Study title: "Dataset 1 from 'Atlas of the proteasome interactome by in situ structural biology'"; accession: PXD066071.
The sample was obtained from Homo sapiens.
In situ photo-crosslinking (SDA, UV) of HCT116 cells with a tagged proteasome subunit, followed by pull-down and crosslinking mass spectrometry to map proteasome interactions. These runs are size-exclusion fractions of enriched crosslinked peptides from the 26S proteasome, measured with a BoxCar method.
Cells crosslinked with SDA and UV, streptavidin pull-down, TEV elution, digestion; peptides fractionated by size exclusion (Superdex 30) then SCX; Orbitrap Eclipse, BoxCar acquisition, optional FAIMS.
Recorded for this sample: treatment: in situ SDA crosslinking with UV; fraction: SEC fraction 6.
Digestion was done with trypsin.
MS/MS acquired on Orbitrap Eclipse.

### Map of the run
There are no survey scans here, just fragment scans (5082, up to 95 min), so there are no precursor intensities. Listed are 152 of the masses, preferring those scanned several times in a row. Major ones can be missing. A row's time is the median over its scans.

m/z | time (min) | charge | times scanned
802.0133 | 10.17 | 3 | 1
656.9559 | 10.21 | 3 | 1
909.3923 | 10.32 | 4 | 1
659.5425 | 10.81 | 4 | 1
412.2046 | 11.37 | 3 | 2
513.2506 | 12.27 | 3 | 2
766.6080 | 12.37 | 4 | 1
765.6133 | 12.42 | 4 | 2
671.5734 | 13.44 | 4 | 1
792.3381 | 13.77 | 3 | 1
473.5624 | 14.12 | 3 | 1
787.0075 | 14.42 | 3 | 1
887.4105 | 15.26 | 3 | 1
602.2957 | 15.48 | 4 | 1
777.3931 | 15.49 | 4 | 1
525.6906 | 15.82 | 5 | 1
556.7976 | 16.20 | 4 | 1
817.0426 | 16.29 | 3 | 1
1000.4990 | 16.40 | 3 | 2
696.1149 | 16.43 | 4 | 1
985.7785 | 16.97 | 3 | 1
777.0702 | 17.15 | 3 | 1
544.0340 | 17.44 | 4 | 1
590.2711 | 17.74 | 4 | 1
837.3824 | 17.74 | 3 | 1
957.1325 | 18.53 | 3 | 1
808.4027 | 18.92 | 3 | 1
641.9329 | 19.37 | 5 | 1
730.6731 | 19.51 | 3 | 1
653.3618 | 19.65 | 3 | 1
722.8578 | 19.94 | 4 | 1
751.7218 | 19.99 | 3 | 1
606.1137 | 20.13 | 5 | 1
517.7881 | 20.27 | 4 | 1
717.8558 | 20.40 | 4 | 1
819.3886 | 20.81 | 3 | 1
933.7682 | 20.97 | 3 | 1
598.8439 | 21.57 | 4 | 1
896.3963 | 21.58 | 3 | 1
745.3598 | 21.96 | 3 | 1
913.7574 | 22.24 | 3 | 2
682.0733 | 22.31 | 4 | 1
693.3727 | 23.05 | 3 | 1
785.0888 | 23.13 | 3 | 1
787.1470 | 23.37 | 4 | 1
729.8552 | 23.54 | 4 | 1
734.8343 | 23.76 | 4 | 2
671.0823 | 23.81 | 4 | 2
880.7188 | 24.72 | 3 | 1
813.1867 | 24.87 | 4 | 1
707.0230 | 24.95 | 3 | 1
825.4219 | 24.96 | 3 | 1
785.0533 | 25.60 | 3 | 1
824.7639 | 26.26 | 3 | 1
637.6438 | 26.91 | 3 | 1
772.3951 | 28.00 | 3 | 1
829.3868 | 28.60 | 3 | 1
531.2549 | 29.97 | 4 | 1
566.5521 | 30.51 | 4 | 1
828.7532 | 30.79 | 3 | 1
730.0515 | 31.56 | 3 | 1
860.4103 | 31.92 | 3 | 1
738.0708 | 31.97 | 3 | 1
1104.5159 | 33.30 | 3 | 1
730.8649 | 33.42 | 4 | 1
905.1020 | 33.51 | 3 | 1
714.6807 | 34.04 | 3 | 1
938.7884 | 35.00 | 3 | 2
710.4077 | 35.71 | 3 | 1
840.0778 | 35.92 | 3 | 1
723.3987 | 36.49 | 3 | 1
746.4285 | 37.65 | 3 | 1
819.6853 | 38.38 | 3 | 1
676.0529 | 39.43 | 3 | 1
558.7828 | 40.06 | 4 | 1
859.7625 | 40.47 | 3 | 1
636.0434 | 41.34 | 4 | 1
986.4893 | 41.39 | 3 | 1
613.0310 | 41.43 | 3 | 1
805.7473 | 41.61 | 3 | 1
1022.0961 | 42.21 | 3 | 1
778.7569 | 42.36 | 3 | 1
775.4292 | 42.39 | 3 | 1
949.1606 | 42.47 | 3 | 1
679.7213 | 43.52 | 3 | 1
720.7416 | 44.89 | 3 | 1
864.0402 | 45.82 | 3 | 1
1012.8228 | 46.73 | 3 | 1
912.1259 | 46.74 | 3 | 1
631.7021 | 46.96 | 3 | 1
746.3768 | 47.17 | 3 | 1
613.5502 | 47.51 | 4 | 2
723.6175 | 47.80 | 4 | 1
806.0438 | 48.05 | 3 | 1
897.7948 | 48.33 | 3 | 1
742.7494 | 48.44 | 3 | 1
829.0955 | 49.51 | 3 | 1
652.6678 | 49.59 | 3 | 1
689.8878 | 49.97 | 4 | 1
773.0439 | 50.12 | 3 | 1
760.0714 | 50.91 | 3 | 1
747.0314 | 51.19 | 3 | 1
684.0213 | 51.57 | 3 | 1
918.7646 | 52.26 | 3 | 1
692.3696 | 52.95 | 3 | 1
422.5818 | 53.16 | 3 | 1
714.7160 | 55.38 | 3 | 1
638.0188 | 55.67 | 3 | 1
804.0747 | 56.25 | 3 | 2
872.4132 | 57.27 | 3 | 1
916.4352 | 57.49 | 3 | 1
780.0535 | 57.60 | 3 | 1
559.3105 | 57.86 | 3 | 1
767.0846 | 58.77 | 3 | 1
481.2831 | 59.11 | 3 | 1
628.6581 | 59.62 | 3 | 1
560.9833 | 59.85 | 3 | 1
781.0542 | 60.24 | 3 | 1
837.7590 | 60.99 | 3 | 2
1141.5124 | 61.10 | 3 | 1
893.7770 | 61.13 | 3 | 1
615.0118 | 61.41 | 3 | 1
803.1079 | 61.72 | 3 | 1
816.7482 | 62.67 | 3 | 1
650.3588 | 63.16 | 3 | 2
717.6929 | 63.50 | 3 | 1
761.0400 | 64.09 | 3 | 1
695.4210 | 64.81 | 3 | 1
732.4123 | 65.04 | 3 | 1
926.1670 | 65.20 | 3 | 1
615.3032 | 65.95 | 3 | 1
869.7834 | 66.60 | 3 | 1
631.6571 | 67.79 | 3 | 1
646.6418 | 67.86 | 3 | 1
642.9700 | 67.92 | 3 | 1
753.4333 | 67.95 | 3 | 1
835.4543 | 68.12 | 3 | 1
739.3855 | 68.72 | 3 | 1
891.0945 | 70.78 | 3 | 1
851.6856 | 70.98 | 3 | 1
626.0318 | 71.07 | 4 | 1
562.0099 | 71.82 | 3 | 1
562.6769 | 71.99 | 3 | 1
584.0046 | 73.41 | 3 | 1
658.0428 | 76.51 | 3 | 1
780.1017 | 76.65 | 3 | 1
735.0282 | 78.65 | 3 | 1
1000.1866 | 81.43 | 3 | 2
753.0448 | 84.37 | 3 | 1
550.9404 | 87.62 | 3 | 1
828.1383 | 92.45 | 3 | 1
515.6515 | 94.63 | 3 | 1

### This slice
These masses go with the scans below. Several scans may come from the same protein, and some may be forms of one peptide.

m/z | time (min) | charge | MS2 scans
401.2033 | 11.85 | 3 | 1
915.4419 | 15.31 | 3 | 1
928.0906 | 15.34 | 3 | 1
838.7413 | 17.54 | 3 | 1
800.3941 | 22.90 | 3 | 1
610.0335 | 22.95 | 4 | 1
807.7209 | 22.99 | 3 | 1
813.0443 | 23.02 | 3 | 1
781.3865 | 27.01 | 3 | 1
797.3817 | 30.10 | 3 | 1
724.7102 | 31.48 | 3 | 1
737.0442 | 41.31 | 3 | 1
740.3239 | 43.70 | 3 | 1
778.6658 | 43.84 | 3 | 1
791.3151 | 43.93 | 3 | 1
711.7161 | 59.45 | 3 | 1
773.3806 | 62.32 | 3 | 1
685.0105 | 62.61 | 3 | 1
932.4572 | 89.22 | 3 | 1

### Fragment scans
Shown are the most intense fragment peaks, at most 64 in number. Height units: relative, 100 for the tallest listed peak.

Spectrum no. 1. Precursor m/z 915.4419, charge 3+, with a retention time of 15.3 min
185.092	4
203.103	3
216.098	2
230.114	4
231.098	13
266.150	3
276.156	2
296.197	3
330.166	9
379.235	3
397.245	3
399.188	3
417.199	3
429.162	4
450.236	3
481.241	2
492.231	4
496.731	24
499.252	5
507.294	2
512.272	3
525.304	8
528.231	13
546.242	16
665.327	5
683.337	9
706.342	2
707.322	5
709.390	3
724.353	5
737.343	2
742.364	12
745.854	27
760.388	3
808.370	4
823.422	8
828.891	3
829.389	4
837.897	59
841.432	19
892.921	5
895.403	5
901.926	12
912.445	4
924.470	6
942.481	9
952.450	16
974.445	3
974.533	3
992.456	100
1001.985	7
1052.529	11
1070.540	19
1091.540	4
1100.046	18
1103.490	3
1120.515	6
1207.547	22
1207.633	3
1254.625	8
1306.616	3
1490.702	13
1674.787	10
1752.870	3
Fragment matches: internal PS = 185.092, y3^2 = 203.103, internal SQ = 216.098, internal TQ = 230.114, b2 = 231.098, y2 = 276.156, internal PVV = 296.197, b3 = 330.166, internal PVVT = 397.245, b4-H2O = 399.188, b4 = 417.199, y4 = 492.231, y9^2 = 496.731, internal PSVSQ = 499.252, internal PVVTQ = 525.304, b5-H2O = 528.231, b5 = 546.242, y6 = 707.322, b7-H2O = 724.353, y14-NH3^2 = 737.343, b7 = 742.364, y14^2 = 745.854, y7 = 808.370, b8-H2O = 823.422, y16-H2O^2 = 828.891, y16-NH3^2 = 829.389, y16^2 = 837.897, b8 = 841.432, y17-H2O^2 = 892.921, y8 = 895.403, y17^2 = 901.926, b9-H2O = 924.470, b9 = 942.481, y18^2 = 952.450, y9-H2O = 974.445, y9 = 992.456, y19^2 = 1001.985, b10-H2O = 1052.529, b10 = 1070.540, y21-NH3^2 = 1091.540, y21^2 = 1100.046, y10-NH3 = 1103.490, y10 = 1120.515, y11 = 1207.547, b12 = 1254.625, y12 = 1306.616, y14 = 1490.702, y16 = 1674.787, b17 = 1752.870
Best candidate: TEVSEPVVTQPSPSVSQPSTSQSEEK
ID confidence: 0.99

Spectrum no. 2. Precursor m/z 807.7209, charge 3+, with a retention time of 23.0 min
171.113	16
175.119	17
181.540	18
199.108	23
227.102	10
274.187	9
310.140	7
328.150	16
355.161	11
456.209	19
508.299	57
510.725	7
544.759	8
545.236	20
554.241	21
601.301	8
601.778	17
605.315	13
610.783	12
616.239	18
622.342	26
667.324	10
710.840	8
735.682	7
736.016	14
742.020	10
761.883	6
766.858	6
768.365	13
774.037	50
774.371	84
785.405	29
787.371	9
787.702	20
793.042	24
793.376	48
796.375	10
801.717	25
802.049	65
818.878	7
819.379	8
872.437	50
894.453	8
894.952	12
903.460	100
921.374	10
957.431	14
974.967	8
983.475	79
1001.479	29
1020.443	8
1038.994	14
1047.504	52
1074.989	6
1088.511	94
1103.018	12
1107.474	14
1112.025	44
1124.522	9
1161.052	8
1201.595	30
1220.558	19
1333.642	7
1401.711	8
Fragment matches: no assignments
Best candidate: unidentified

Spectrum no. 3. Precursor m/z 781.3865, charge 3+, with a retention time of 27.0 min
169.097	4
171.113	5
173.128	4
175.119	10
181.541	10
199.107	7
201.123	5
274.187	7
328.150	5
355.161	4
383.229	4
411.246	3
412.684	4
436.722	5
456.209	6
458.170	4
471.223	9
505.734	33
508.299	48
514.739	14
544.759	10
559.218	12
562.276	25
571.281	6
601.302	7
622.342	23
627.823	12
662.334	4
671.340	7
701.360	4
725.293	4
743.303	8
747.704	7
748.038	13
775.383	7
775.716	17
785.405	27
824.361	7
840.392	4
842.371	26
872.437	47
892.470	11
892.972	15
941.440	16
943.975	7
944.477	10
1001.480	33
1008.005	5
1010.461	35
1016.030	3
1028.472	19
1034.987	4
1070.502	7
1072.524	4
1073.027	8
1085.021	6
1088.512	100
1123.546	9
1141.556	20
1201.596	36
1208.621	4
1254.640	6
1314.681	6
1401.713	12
Fragment matches: a2 = 171.113, internal SL-CO = 173.128, y1 = 175.119, b2 = 199.107, internal SL = 201.123, y2 = 274.187, b3 = 328.150, internal PEQ = 355.161, internal PSVV = 383.229, y3 = 411.246, y7^2 = 436.722, b4 = 456.209, internal PEQC = 458.170, y4 = 508.299, y9^2 = 544.759, b5 = 559.218, y10^2 = 601.302, y5 = 622.342, y12^2 = 701.360, b7-H2O = 725.293, b7 = 743.303, y20^3 = 747.704, y20^3 isotope = 748.038, parent-H2O^3 = 775.383, parent-NH3^3 = 775.716, y6 = 785.405, b8-H2O = 824.361, b8 = 842.371, y7 = 872.437, y16^2 = 892.470, y16^2 isotope = 892.972, b9 = 941.440, y17^2 = 943.975, y17^2 isotope = 944.477, y8 = 1001.480, y18^2 = 1008.005, b10-H2O = 1010.461, b10 = 1028.472, b19^2 = 1034.987, y9-H2O = 1070.502, y19^2 = 1072.524, y19^2 isotope = 1073.027, y9 = 1088.512, b11-H2O = 1123.546, b11 = 1141.556, y10 = 1201.596, b12 = 1254.640, y11 = 1314.681, y12 = 1401.713
Best candidate: TPEQCPSVVSLLSESYNPHVR
ID confidence: 0.50
Not ruled out: PTEQCPSVVSLLSESYNPHVR, 0.45

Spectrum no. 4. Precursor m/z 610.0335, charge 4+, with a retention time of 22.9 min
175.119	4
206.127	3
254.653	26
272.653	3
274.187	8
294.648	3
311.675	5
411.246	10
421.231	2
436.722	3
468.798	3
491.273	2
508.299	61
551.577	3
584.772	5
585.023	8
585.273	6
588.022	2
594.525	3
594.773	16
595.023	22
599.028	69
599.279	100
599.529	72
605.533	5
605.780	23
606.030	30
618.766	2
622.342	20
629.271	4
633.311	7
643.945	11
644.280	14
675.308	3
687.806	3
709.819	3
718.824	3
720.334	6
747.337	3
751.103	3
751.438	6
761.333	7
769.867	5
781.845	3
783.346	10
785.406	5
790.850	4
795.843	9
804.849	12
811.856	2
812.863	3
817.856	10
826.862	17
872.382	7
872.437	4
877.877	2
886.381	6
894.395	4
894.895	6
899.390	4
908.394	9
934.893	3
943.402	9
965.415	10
Fragment matches: y1 = 175.119, y3^2 = 206.127, y4^2 = 254.653, y2 = 274.187, y5^2 = 311.675, y3 = 411.246, y7^2 = 436.722, y4-NH3 = 491.273, y4 = 508.299, y20^4 = 584.772, y20^4 isotope = 585.023, y20^4 2nd isotope = 585.273, parent-H2O^4 = 605.533, parent-NH3^4 = 605.780, parent-NH3^4 isotope = 606.030, y5 = 622.342, y12^2 = 720.334, y13^2 = 769.867, y6 = 785.406, y7 = 872.437, b8 = 899.390
Best candidate: TPEQC[+57.0215]PSVVSLLSESYNPHVR, carrying a calcium ion in place of two protons (+37.947 Da) at an undetermined site
ID confidence: 0.40

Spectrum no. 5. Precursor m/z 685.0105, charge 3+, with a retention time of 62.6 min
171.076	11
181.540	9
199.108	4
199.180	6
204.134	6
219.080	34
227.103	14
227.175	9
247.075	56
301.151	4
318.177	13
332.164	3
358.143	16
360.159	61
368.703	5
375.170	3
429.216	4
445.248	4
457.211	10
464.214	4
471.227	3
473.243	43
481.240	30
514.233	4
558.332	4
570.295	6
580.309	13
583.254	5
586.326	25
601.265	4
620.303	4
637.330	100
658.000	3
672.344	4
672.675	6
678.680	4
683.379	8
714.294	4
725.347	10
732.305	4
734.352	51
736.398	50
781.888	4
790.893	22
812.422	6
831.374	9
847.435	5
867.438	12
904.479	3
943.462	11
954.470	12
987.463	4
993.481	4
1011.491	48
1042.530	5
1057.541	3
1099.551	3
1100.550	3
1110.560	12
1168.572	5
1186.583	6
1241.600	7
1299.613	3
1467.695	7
Fragment matches: internal PE-CO = 199.108, internal II-CO = 199.180, y2 = 204.134, a2 = 219.080, internal PE = 227.103, internal II = 227.175, b2 = 247.075, y3-NH3 = 301.151, y3 = 318.177, a3 = 332.164, internal PEM = 358.143, b3 = 360.159, y7^2 = 368.703, internal MVGS = 375.170, a4 = 445.248, internal PEMV = 457.211, y4-NH3 = 464.214, internal LPEM = 471.227, b4 = 473.243, y4 = 481.240, internal PEMVG = 514.233, a5 = 558.332, y5 = 580.309, b5 = 586.326, internal PEMVGS = 601.265, y6-NH3 = 620.303, y6 = 637.330, b6 = 683.379, y14-H2O^2 = 725.347, y14^2 = 734.352, y7 = 736.398, y15-H2O^2 = 781.888, y15^2 = 790.893, b7 = 812.422, y16^2 = 847.435, y8 = 867.438, b8 = 943.462, y9 = 954.470, y10-H2O = 993.481, y10 = 1011.491, b9 = 1042.530, b10 = 1099.551, b10 isotope = 1100.550, y11 = 1110.560, b11-H2O = 1168.572, b11 = 1186.583, y12 = 1241.600, b12-H2O = 1299.613, y14 = 1467.695
Best candidate: DMIILPEMVGSMVGVYNGK
ID confidence: 0.99

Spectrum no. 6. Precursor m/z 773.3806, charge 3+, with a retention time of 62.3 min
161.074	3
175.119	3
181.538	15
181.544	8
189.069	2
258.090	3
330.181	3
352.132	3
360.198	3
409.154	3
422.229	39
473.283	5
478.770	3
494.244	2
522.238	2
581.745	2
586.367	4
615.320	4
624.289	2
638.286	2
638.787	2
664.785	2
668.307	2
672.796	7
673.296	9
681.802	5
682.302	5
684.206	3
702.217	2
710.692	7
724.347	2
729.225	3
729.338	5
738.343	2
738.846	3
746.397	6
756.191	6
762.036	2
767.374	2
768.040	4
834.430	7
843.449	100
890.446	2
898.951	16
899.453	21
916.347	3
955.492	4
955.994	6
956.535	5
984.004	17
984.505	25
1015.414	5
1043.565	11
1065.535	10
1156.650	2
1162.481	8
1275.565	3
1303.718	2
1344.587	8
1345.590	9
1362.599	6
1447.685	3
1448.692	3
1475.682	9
Fragment matches: a2 = 161.074, y1 = 175.119, b2 = 189.069, internal PC[+57.0215] = 258.090, b3 = 352.132, y3 = 360.198, b4 = 409.154, y7^2 = 422.229, y4 = 473.283, y8^2 = 478.770, a5 = 494.244, b5 = 522.238, y5 = 586.367, y18^3 = 710.692, y6 = 746.397, parent-H2O^3 = 767.374, y14^2 = 834.430, y7 = 843.449, y15-NH3^2 = 890.446, y15^2 = 898.951, y15^2 isotope = 899.453, b8 = 916.347, y16^2 = 955.492, y16^2 isotope = 955.994, y8 = 956.535, y17^2 = 984.004, y17^2 isotope = 984.505, b9 = 1015.414, y9 = 1043.565, y18^2 = 1065.535, y10 = 1156.650, b10 = 1162.481, b11 = 1275.565, y11 = 1303.718, b12-H2O = 1344.587, b12-H2O isotope = 1345.590, b12 = 1362.599, a13 = 1447.685, a13 isotope = 1448.692, b13 = 1475.682
Best candidate: GMYGIENEVFLSLPC[+57.0215]ILNAR + a sodium ion in place of a proton (+21.982 Da) (site open)
ID confidence: 0.90

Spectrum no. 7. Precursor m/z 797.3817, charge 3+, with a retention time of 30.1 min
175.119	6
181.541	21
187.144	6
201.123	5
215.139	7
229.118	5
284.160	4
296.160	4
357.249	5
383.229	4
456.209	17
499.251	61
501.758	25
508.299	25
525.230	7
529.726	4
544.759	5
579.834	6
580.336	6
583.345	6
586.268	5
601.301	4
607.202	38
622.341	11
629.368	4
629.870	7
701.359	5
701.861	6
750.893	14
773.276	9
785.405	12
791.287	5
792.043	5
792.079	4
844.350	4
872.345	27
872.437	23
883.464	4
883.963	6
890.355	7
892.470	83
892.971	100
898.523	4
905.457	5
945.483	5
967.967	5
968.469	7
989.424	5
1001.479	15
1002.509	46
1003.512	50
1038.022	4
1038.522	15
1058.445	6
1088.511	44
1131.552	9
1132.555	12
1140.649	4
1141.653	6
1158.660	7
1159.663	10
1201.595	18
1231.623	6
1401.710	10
Fragment matches: y1 = 175.119, internal SL = 201.123, internal PSV = 284.160, internal PSVV = 383.229, b4 = 456.209, y4 = 508.299, y9^2 = 544.759, internal PSVVSL = 583.345, y10^2 = 601.301, b5 = 607.202, y5 = 622.341, y12^2 = 701.359, y12^2 isotope = 701.861, y13^2 = 750.893, b7-H2O = 773.276, y6 = 785.405, b7 = 791.287, b8-H2O = 872.345, y7 = 872.437, y16-H2O^2 = 883.464, y16-NH3^2 = 883.963, b8 = 890.355, y16^2 = 892.470, y16^2 isotope = 892.971, y17^2 = 967.967, y17^2 isotope = 968.469, b9 = 989.424, y8 = 1001.479, b10-H2O = 1058.445, y9 = 1088.511, y10 = 1201.595, y12 = 1401.710
Best candidate: TPEQC[+47.9847]PSVVSLLSESYNPHVR
ID confidence: 0.90

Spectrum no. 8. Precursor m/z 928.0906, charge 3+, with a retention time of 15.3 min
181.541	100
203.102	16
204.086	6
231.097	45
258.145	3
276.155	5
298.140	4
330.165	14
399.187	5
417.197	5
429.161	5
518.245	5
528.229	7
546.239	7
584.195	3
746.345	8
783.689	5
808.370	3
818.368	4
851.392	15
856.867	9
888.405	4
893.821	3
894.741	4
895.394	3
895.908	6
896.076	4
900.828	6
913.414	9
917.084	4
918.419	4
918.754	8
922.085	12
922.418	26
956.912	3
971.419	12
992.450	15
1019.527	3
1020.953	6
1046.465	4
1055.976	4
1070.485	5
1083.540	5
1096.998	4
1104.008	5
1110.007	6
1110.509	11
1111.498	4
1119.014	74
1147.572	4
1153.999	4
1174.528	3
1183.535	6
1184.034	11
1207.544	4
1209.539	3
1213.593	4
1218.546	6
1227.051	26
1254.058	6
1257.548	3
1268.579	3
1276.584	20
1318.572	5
Fragment matches: no assignments
Best candidate: unknown

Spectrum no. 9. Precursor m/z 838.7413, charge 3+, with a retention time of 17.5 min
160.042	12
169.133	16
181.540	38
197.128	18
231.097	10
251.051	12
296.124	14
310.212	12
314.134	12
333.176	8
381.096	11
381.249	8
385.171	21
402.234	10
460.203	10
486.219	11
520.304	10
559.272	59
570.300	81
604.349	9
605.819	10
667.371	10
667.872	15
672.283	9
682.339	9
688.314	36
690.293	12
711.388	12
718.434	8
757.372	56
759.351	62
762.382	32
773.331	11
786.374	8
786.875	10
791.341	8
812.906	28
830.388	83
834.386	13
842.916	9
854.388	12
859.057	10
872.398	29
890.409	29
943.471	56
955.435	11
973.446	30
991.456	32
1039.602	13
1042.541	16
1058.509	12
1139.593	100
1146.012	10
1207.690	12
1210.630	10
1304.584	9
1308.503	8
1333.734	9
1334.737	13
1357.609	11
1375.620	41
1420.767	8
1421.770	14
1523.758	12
Fragment matches: internal PV-CO = 169.133, internal PV = 197.128, b2 = 231.097, internal PVL = 310.212, b3-H2O = 314.134, y3 = 333.176, internal APVL = 381.249, internal PSEA = 385.171, b5 = 460.203, y5 = 559.272, y11^2 = 570.300, y12^2 = 605.819, b7-H2O = 672.283, y6 = 688.314, b7 = 690.293, y7 = 759.351, y15^2 = 762.382, b8-H2O = 773.331, b8 = 791.341, y16^2 = 812.906, y8 = 830.388, b9-H2O = 872.398, b9 = 890.409, y9 = 943.471, b10-H2O = 973.446, b10 = 991.456, y10 = 1042.541, y11 = 1139.593, y12 = 1210.630, b13 = 1304.584, b14-H2O = 1357.609, b14 = 1375.620, y15 = 1523.758
Best candidate: TETGATETVTPSEAPVLAAEPEADK
ID confidence: 0.99

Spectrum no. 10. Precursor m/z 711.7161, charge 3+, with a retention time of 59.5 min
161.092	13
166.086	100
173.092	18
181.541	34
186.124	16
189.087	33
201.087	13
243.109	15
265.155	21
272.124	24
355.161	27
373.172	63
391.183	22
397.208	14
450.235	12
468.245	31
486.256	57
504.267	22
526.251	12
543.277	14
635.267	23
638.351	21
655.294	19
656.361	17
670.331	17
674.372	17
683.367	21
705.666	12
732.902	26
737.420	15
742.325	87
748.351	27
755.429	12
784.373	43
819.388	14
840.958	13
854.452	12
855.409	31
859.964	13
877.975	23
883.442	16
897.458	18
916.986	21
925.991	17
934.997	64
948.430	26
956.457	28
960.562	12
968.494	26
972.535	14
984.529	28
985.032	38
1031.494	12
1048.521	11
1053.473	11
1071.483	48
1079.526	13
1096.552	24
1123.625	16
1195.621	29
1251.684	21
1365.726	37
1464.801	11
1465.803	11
Fragment matches: a2 = 161.092, y1 = 166.086, b2 = 189.087, y2 = 265.155, b3-H2O = 272.124, b4-H2O = 373.172, b4 = 391.183, b5-H2O = 486.256, b5 = 504.267, b6-H2O = 543.277, b7-H2O = 656.361, b7 = 674.372, b8-H2O = 755.429, b17^2 = 877.975, b18-H2O^2 = 925.991, b18^2 = 934.997, b10 = 972.535, b19^2 = 984.529, b19^2 isotope = 985.032, y9-NH3 = 1031.494, y9 = 1048.521
Best candidate: STTTIGLVQALGAHLYQNVF
ID confidence: 0.99

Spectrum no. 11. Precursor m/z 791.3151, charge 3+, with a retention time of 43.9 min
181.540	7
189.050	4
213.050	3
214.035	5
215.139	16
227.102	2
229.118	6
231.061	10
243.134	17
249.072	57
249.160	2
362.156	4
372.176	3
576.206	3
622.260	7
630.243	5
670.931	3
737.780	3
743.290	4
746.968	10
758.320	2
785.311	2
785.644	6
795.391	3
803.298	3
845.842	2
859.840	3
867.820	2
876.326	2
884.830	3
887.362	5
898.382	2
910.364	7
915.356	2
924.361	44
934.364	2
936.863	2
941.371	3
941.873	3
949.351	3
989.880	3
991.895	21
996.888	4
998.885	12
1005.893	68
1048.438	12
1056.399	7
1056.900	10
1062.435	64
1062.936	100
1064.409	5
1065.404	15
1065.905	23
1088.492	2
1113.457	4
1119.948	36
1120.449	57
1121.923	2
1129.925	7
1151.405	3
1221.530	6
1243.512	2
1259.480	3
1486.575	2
Fragment matches: a2 = 215.139, y2-H2O = 231.061, b2 = 243.134, y2 = 249.072, y3 = 362.156, b3 = 372.176, b6 = 758.320, parent-H2O^3 = 785.311, parent-NH3^3 = 785.644, b7 = 887.362, y7 = 898.382, b9 = 1113.457, y10 = 1259.480
Best candidate: IEEEEQEPEPPEPFEYIDD with a calcium ion in place of two protons (+37.947 Da); the site is not settled
ID confidence: 0.40

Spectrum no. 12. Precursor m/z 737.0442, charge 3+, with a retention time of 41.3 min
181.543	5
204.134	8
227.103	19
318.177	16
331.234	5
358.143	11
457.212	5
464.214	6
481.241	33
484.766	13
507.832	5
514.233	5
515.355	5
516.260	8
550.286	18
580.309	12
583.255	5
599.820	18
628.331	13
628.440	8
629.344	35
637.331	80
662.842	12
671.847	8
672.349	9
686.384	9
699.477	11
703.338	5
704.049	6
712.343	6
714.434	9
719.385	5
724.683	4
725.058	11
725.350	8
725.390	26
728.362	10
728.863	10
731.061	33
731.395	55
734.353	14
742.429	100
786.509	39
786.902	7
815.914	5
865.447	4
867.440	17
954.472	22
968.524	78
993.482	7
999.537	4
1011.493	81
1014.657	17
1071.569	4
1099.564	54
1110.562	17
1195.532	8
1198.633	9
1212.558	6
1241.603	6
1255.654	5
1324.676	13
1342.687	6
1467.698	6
Relative to scan 5, the neutral mass is about 156.10 Da heavier. The peaks in common include that scan's y6, y8, y9, y10, y11, y12, y14 and y14^2. Moved by the same mass: scan 5's b3 to 516.260 (b4 here), b4 to 629.344 (b5 here), b5 to 742.429 (b6 here), b7 to 968.524 (b8 here), b8 to 1099.564 (b9 here).
Fragment matches: y2 = 204.134, internal PE = 227.103, y3 = 318.177, internal PEM = 358.143, internal PEMV = 457.212, y4-NH3 = 464.214, y4 = 481.241, b8^2 = 484.766, internal PEMVG = 514.233, b4 = 516.260, b9^2 = 550.286, y5 = 580.309, b10^2 = 599.820, b11^2 = 628.331, b5 = 629.344, y6 = 637.331, b12-H2O^2 = 662.842, b12^2 = 671.847, b12^2 isotope = 672.349, a6 = 714.434, y14-H2O^2 = 725.350, b13-H2O^2 = 728.362, b13-H2O^2 isotope = 728.863, y14^2 = 734.353, b6 = 742.429, b14^2 = 786.902, y8 = 867.440, y9 = 954.472, b8 = 968.524, y10-H2O = 993.482, y10 = 1011.493, a9 = 1071.569, b9 = 1099.564, y11 = 1110.562, b10 = 1198.633, y12 = 1241.603, b11 = 1255.654, b12-H2O = 1324.676, b12 = 1342.687, y14 = 1467.698
Best candidate: RDMIILPEMVGSMVGVYNGK
ID confidence: 0.99

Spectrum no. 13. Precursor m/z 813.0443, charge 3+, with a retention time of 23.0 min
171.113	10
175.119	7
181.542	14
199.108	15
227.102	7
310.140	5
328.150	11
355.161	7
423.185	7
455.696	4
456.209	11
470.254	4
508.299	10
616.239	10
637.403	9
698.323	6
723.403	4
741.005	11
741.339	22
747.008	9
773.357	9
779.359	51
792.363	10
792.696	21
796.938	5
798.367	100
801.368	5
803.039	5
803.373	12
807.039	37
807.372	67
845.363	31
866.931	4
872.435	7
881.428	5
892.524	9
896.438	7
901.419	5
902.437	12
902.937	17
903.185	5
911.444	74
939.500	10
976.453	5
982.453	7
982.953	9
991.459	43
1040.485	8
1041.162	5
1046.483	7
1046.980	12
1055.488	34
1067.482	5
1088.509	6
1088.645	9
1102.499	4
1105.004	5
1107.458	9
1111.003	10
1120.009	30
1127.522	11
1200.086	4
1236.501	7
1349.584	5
Fragment matches: a2 = 171.113, y1 = 175.119, b2 = 199.108, internal PE = 227.102, b3-H2O = 310.140, b3 = 328.150, internal PEQ = 355.161, b4 = 456.209, y4 = 508.299, b5 = 616.239, y19^3 = 747.008, y20^3 = 779.359, parent-H2O^3 = 807.039, parent-NH3^3 = 807.372, y7 = 872.435, y16-H2O^2 = 902.437, y16-NH3^2 = 902.937, y16^2 = 911.444, y17-H2O^2 = 982.453, y17-NH3^2 = 982.953, y17^2 = 991.459, y18-H2O^2 = 1046.483, y18-NH3^2 = 1046.980, y18^2 = 1055.488, b10-H2O = 1067.482, y19-H2O^2 = 1111.003, y19^2 = 1120.009
Best candidate: TPEQC[+57.0215]PSVVSLLSESYNPHVR and a potassium ion in place of a proton (+37.956 Da), position not fixed by the fragments
ID confidence: 0.40

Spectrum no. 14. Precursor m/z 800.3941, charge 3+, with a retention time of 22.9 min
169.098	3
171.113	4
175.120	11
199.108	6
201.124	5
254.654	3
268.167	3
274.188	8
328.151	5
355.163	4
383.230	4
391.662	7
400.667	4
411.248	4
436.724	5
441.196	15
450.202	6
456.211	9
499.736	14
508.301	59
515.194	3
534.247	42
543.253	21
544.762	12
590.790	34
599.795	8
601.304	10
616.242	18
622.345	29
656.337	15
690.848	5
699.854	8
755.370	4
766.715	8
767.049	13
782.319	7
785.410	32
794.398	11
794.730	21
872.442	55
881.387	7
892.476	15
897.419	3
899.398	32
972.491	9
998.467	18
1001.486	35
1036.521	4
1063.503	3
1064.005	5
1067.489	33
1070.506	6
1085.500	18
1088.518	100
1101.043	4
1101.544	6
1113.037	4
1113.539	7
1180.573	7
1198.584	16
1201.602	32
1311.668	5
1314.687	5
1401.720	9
Fragment matches: a2 = 171.113, y1 = 175.120, b2 = 199.108, internal SL = 201.124, y4^2 = 254.654, y2 = 274.188, b3 = 328.151, internal PSVV = 383.230, y3 = 411.248, y7^2 = 436.724, b4 = 456.211, y4 = 508.301, internal EQC[+57.0215]P = 515.194, y9^2 = 544.762, y10^2 = 601.304, b5 = 616.242, y5 = 622.345, b7-H2O = 782.319, y6 = 785.410, parent-H2O^3 = 794.398, parent-H2O^3 isotope = 794.730, y7 = 872.442, b8-H2O = 881.387, y16^2 = 892.476, b8 = 899.398, y17^2 = 972.491, b9 = 998.467, y8 = 1001.486, y18^2 = 1036.521, b19^2 = 1063.503, b19^2 isotope = 1064.005, b10-H2O = 1067.489, y9-H2O = 1070.506, b10 = 1085.500, y9 = 1088.518, y19^2 = 1101.043, y19^2 isotope = 1101.544, b20^2 = 1113.037, b20^2 isotope = 1113.539, b11-H2O = 1180.573, b11 = 1198.584, y10 = 1201.602, b12 = 1311.668, y11 = 1314.687, y12 = 1401.720
Best candidate: PTEQC[+57.0215]PSVVSLLSESYNPHVR
ID confidence: 0.50
Not ruled out: TPEQC[+57.0215]PSVVSLLSESYNPHVR, 0.25

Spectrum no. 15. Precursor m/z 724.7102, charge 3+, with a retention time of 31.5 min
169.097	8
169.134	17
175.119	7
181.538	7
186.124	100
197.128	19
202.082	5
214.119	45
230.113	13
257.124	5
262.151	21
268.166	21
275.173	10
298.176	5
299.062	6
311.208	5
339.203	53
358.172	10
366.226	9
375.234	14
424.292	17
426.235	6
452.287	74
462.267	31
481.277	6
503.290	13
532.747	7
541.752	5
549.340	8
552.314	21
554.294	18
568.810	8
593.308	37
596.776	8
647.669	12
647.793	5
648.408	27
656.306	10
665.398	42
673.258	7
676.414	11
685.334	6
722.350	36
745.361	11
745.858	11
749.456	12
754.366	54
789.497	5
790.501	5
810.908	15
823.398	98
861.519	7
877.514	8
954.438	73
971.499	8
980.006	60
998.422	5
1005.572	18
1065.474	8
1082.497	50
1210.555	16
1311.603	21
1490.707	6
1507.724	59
Fragment matches: internal VP-CO = 169.134, y1 = 175.119, a2 = 186.124, internal VP = 197.128, b2 = 214.119, internal TQ = 230.113, internal QQ = 257.124, y2 = 262.151, internal PVA = 268.166, internal PVT = 298.176, internal PVAA = 339.203, internal TQQ = 358.172, y3 = 375.234, internal PVTQ = 426.235, internal PVAAL = 452.287, y4 = 462.267, b5 = 481.277, y9-H2O^2 = 532.747, y9^2 = 541.752, internal PVAALP = 549.340, b6 = 552.314, internal PVTQQ = 554.294, y5 = 593.308, y10-H2O^2 = 596.776, y11-NH3^2 = 647.793, y11^2 = 656.306, b7 = 665.398, internal PVTQQM = 685.334, y6 = 722.350, y13-H2O^2 = 745.361, y13-NH3^2 = 745.858, y13^2 = 754.366, y14^2 = 810.908, y7 = 823.398, b9 = 861.519, y8 = 954.438, y18-NH3^2 = 971.499, y18^2 = 980.006, y9-NH3 = 1065.474, y9 = 1082.497, y10 = 1210.555, y11 = 1311.603, y13-NH3 = 1490.707, y13 = 1507.724
Best candidate: NVPVAALPVTQQMTEMSISR
ID confidence: 0.99

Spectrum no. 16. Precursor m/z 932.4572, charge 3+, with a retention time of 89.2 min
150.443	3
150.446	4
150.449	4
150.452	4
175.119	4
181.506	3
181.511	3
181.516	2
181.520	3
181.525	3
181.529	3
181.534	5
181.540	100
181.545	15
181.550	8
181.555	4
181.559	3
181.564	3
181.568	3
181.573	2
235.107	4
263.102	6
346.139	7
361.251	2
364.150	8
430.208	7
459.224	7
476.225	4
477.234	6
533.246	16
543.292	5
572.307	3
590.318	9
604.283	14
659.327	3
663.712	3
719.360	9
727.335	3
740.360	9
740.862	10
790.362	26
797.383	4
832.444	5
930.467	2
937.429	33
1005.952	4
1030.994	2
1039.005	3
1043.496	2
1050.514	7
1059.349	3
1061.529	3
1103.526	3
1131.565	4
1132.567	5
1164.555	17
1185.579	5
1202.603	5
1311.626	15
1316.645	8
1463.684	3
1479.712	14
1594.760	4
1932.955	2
Fragment matches: y1 = 175.119, a2 = 235.107, b2 = 263.102, b3-H2O = 346.139, b3 = 364.150, internal NPAF = 430.208, b4-H2O = 459.224, y3 = 476.225, b4 = 477.234, y4 = 533.246, internal PAFNL = 543.292, b5-H2O = 572.307, b5 = 590.318, y5 = 604.283, b6 = 719.360, y12^2 = 740.360, y12^2 isotope = 740.862, y6 = 790.362, y13^2 = 797.383, b7 = 832.444, y7 = 937.429, y18^2 = 1039.005, b9-NH3 = 1043.496, y8 = 1050.514, y19^2 = 1103.526, b10 = 1131.565, b10 isotope = 1132.567, y9 = 1164.555, b11-NH3 = 1185.579, b11 = 1202.603, y10 = 1311.626, b12 = 1316.645, y12 = 1479.712
Best candidate: DFTLLELNNAANPAFNLFWAGWDR
ID confidence: 0.99

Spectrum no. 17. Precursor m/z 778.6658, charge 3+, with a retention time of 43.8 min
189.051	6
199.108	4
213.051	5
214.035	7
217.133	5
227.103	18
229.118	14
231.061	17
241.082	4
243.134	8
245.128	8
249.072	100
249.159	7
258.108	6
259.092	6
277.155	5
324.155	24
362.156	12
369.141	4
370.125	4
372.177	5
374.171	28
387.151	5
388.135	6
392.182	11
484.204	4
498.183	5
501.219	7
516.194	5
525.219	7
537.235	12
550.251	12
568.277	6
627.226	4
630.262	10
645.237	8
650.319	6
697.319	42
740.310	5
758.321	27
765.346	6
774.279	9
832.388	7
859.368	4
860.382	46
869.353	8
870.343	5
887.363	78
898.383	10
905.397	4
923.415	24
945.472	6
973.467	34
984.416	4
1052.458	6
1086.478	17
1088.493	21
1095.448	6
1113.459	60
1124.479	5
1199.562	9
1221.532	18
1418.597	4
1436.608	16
Fragment matches: internal EP-CO = 199.108, internal PF-CO = 217.133, internal EP = 227.103, internal ID = 229.118, y2-H2O = 231.061, internal EE-H2O = 241.082, b2 = 243.134, internal PF = 245.128, y2 = 249.072, internal YI-CO = 249.159, internal EQ = 258.108, internal EE = 259.092, internal YI = 277.155, internal PEP = 324.155, y3 = 362.156, internal EEQ-H2O = 369.141, internal EEE-H2O = 370.125, b3 = 372.177, internal EPF = 374.171, internal EEQ = 387.151, internal EEE = 388.135, internal YID = 392.182, internal EQEP = 484.204, b4 = 501.219, internal EEEQ = 516.194, y4 = 525.219, internal PFEY = 537.235, internal PEPPE = 550.251, internal PPEPF = 568.277, b5 = 630.262, internal PFEYI = 650.319, internal PPEPFE = 697.319, b6-H2O = 740.310, b6 = 758.321, internal PFEYID = 765.346, a7 = 859.368, b7-H2O = 869.353, b7-NH3 = 870.343, b7 = 887.363, y7 = 898.383, b8 = 984.416, b9-H2O = 1095.448, b9 = 1113.459, y9 = 1124.479, y10 = 1221.532, b12-H2O = 1418.597, b12 = 1436.608
Best candidate: IEEEEQEPEPPEPFEYIDD
ID confidence: 0.99

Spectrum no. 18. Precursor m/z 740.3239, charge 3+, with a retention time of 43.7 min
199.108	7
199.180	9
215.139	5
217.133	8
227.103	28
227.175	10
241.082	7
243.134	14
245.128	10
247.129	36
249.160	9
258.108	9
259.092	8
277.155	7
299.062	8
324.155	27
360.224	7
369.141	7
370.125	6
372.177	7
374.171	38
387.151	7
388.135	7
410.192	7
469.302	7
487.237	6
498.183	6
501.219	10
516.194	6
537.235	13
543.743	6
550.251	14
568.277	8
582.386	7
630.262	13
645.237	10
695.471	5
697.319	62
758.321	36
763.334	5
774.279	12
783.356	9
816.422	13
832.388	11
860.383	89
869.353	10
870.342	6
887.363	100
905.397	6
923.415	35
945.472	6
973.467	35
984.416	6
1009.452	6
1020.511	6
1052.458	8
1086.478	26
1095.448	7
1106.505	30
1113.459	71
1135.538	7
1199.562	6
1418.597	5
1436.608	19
Relative to scan 17, the neutral mass is about 115.03 Da lighter. Shared peaks include that scan's b3, b4, b5, b6, b7, b8, b9 and b12. Shifted by that mass: that scan's y3 to 247.129 (y2 here), y4 to 410.192 (y3 here), y7 to 783.356 (y6 here), y9 to 1009.452 (y8 here), y10 to 1106.505 (y9 here).
Fragment matches: a2 = 215.139, b2 = 243.134, y2 = 247.129, internal PEP = 324.155, internal EEQ-H2O = 369.141, internal EEE-H2O = 370.125, b3 = 372.177, internal EPF = 374.171, internal EEQ = 387.151, internal EEE = 388.135, y3 = 410.192, b4 = 501.219, internal EEEQ = 516.194, internal PFEY = 537.235, internal PEPPE = 550.251, internal PPEPF = 568.277, b5 = 630.262, internal PPEPFE = 697.319, b6 = 758.321, internal PEPFEY = 763.334, y6 = 783.356, b7-H2O = 869.353, b7-NH3 = 870.342, b7 = 887.363, b8 = 984.416, y8 = 1009.452, b9-H2O = 1095.448, y9 = 1106.505, b9 = 1113.459, b12-H2O = 1418.597, b12 = 1436.608
Best candidate: IEEEEQEPEPPEPFEYID
ID confidence: 0.99

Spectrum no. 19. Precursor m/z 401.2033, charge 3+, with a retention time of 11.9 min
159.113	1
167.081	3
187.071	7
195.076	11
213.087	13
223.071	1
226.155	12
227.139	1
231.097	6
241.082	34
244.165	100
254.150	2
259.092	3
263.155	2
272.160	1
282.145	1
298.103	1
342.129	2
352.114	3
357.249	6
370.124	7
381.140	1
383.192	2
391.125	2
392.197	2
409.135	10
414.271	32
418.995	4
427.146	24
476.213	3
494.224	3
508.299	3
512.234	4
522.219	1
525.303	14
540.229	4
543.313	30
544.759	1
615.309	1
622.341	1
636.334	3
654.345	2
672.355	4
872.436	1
Relative to scan 7, the neutral mass is about 1188.54 Da lighter. The peaks in common include that scan's y4, y5, y7 and y9^2.
Fragment matches: y4 = 508.299, y9^2 = 544.759, y5 = 622.341, y7 = 872.436
Best candidate: LSESYNPHVR
ID confidence: 0.75

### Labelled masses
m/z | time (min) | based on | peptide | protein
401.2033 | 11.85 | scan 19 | LSESYNPHVR (uncertain) | PSMD1, if the peptide is right
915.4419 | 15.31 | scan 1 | TEVSEPVVTQPSPSVSQPSTSQSEEK | ZFAND5
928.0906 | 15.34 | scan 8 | unknown | -
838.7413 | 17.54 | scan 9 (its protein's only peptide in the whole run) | TETGATETVTPSEAPVLAAEPEADK | TXNDC5 (rests on one peptide)
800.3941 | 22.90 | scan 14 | PTEQC[+57.0215]PSVVSLLSESYNPHVR (uncertain) | -
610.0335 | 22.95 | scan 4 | TPEQC[+57.0215]PSVVSLLSESYNPHVR with a calcium ion in place of two protons (+37.947 Da); the site is not settled (only a guess) | PSMD1, if the peptide is right
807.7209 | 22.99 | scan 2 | unknown | -
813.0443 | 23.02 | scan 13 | TPEQC[+57.0215]PSVVSLLSESYNPHVR plus a potassium ion in place of a proton (+37.956 Da), site not determined (only a guess) | PSMD1, if the peptide is right
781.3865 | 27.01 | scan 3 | TPEQCPSVVSLLSESYNPHVR (uncertain) | PSMD1, if the peptide is right
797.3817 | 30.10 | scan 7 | TPEQC[+47.9847]PSVVSLLSESYNPHVR | PSMD1
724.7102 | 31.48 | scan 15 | NVPVAALPVTQQMTEMSISR | ZFAND5
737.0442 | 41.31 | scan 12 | RDMIILPEMVGSMVGVYNGK | RPS15
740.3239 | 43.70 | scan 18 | IEEEEQEPEPPEPFEYID | PSMD1
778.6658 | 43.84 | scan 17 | IEEEEQEPEPPEPFEYIDD | PSMD1
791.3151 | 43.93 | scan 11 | IEEEEQEPEPPEPFEYIDD with a calcium ion in place of two protons (+37.947 Da); the site is not settled (only a guess) | PSMD1, if the peptide is right
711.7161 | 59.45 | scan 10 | STTTIGLVQALGAHLYQNVF | MTHFD1
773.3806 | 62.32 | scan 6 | GMYGIENEVFLSLPC[+57.0215]ILNAR with a sodium ion in place of a proton (+21.982 Da) (unlocalised) | LDHB
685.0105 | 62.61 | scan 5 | DMIILPEMVGSMVGVYNGK | RPS15
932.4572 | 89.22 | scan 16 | DFTLLELNNAANPAFNLFWAGWDR | Protease 1 (P15636) of Achromobacter lyticus, a contaminant

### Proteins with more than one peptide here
- Scans 1 and 15: 2 peptides of AN1-type zinc finger protein 5 (ZFAND5, O76080). These scans cover residues 89-108 and 117-142 of its 213 residues.
- Scans 5 and 12: 2 peptides of Small ribosomal subunit protein uS19 (RPS15, P62841). These scans cover residues 81-100 of its 145 residues.
- Scans 7, 17 and 18: 3 peptides of 26S proteasome non-ATPase regulatory subunit 1 (PSMD1, Q99460). These scans cover residues 629-649 and 935-953 of its 953 residues. Scans 3, 4, 11, 13 and 19 may belong here too.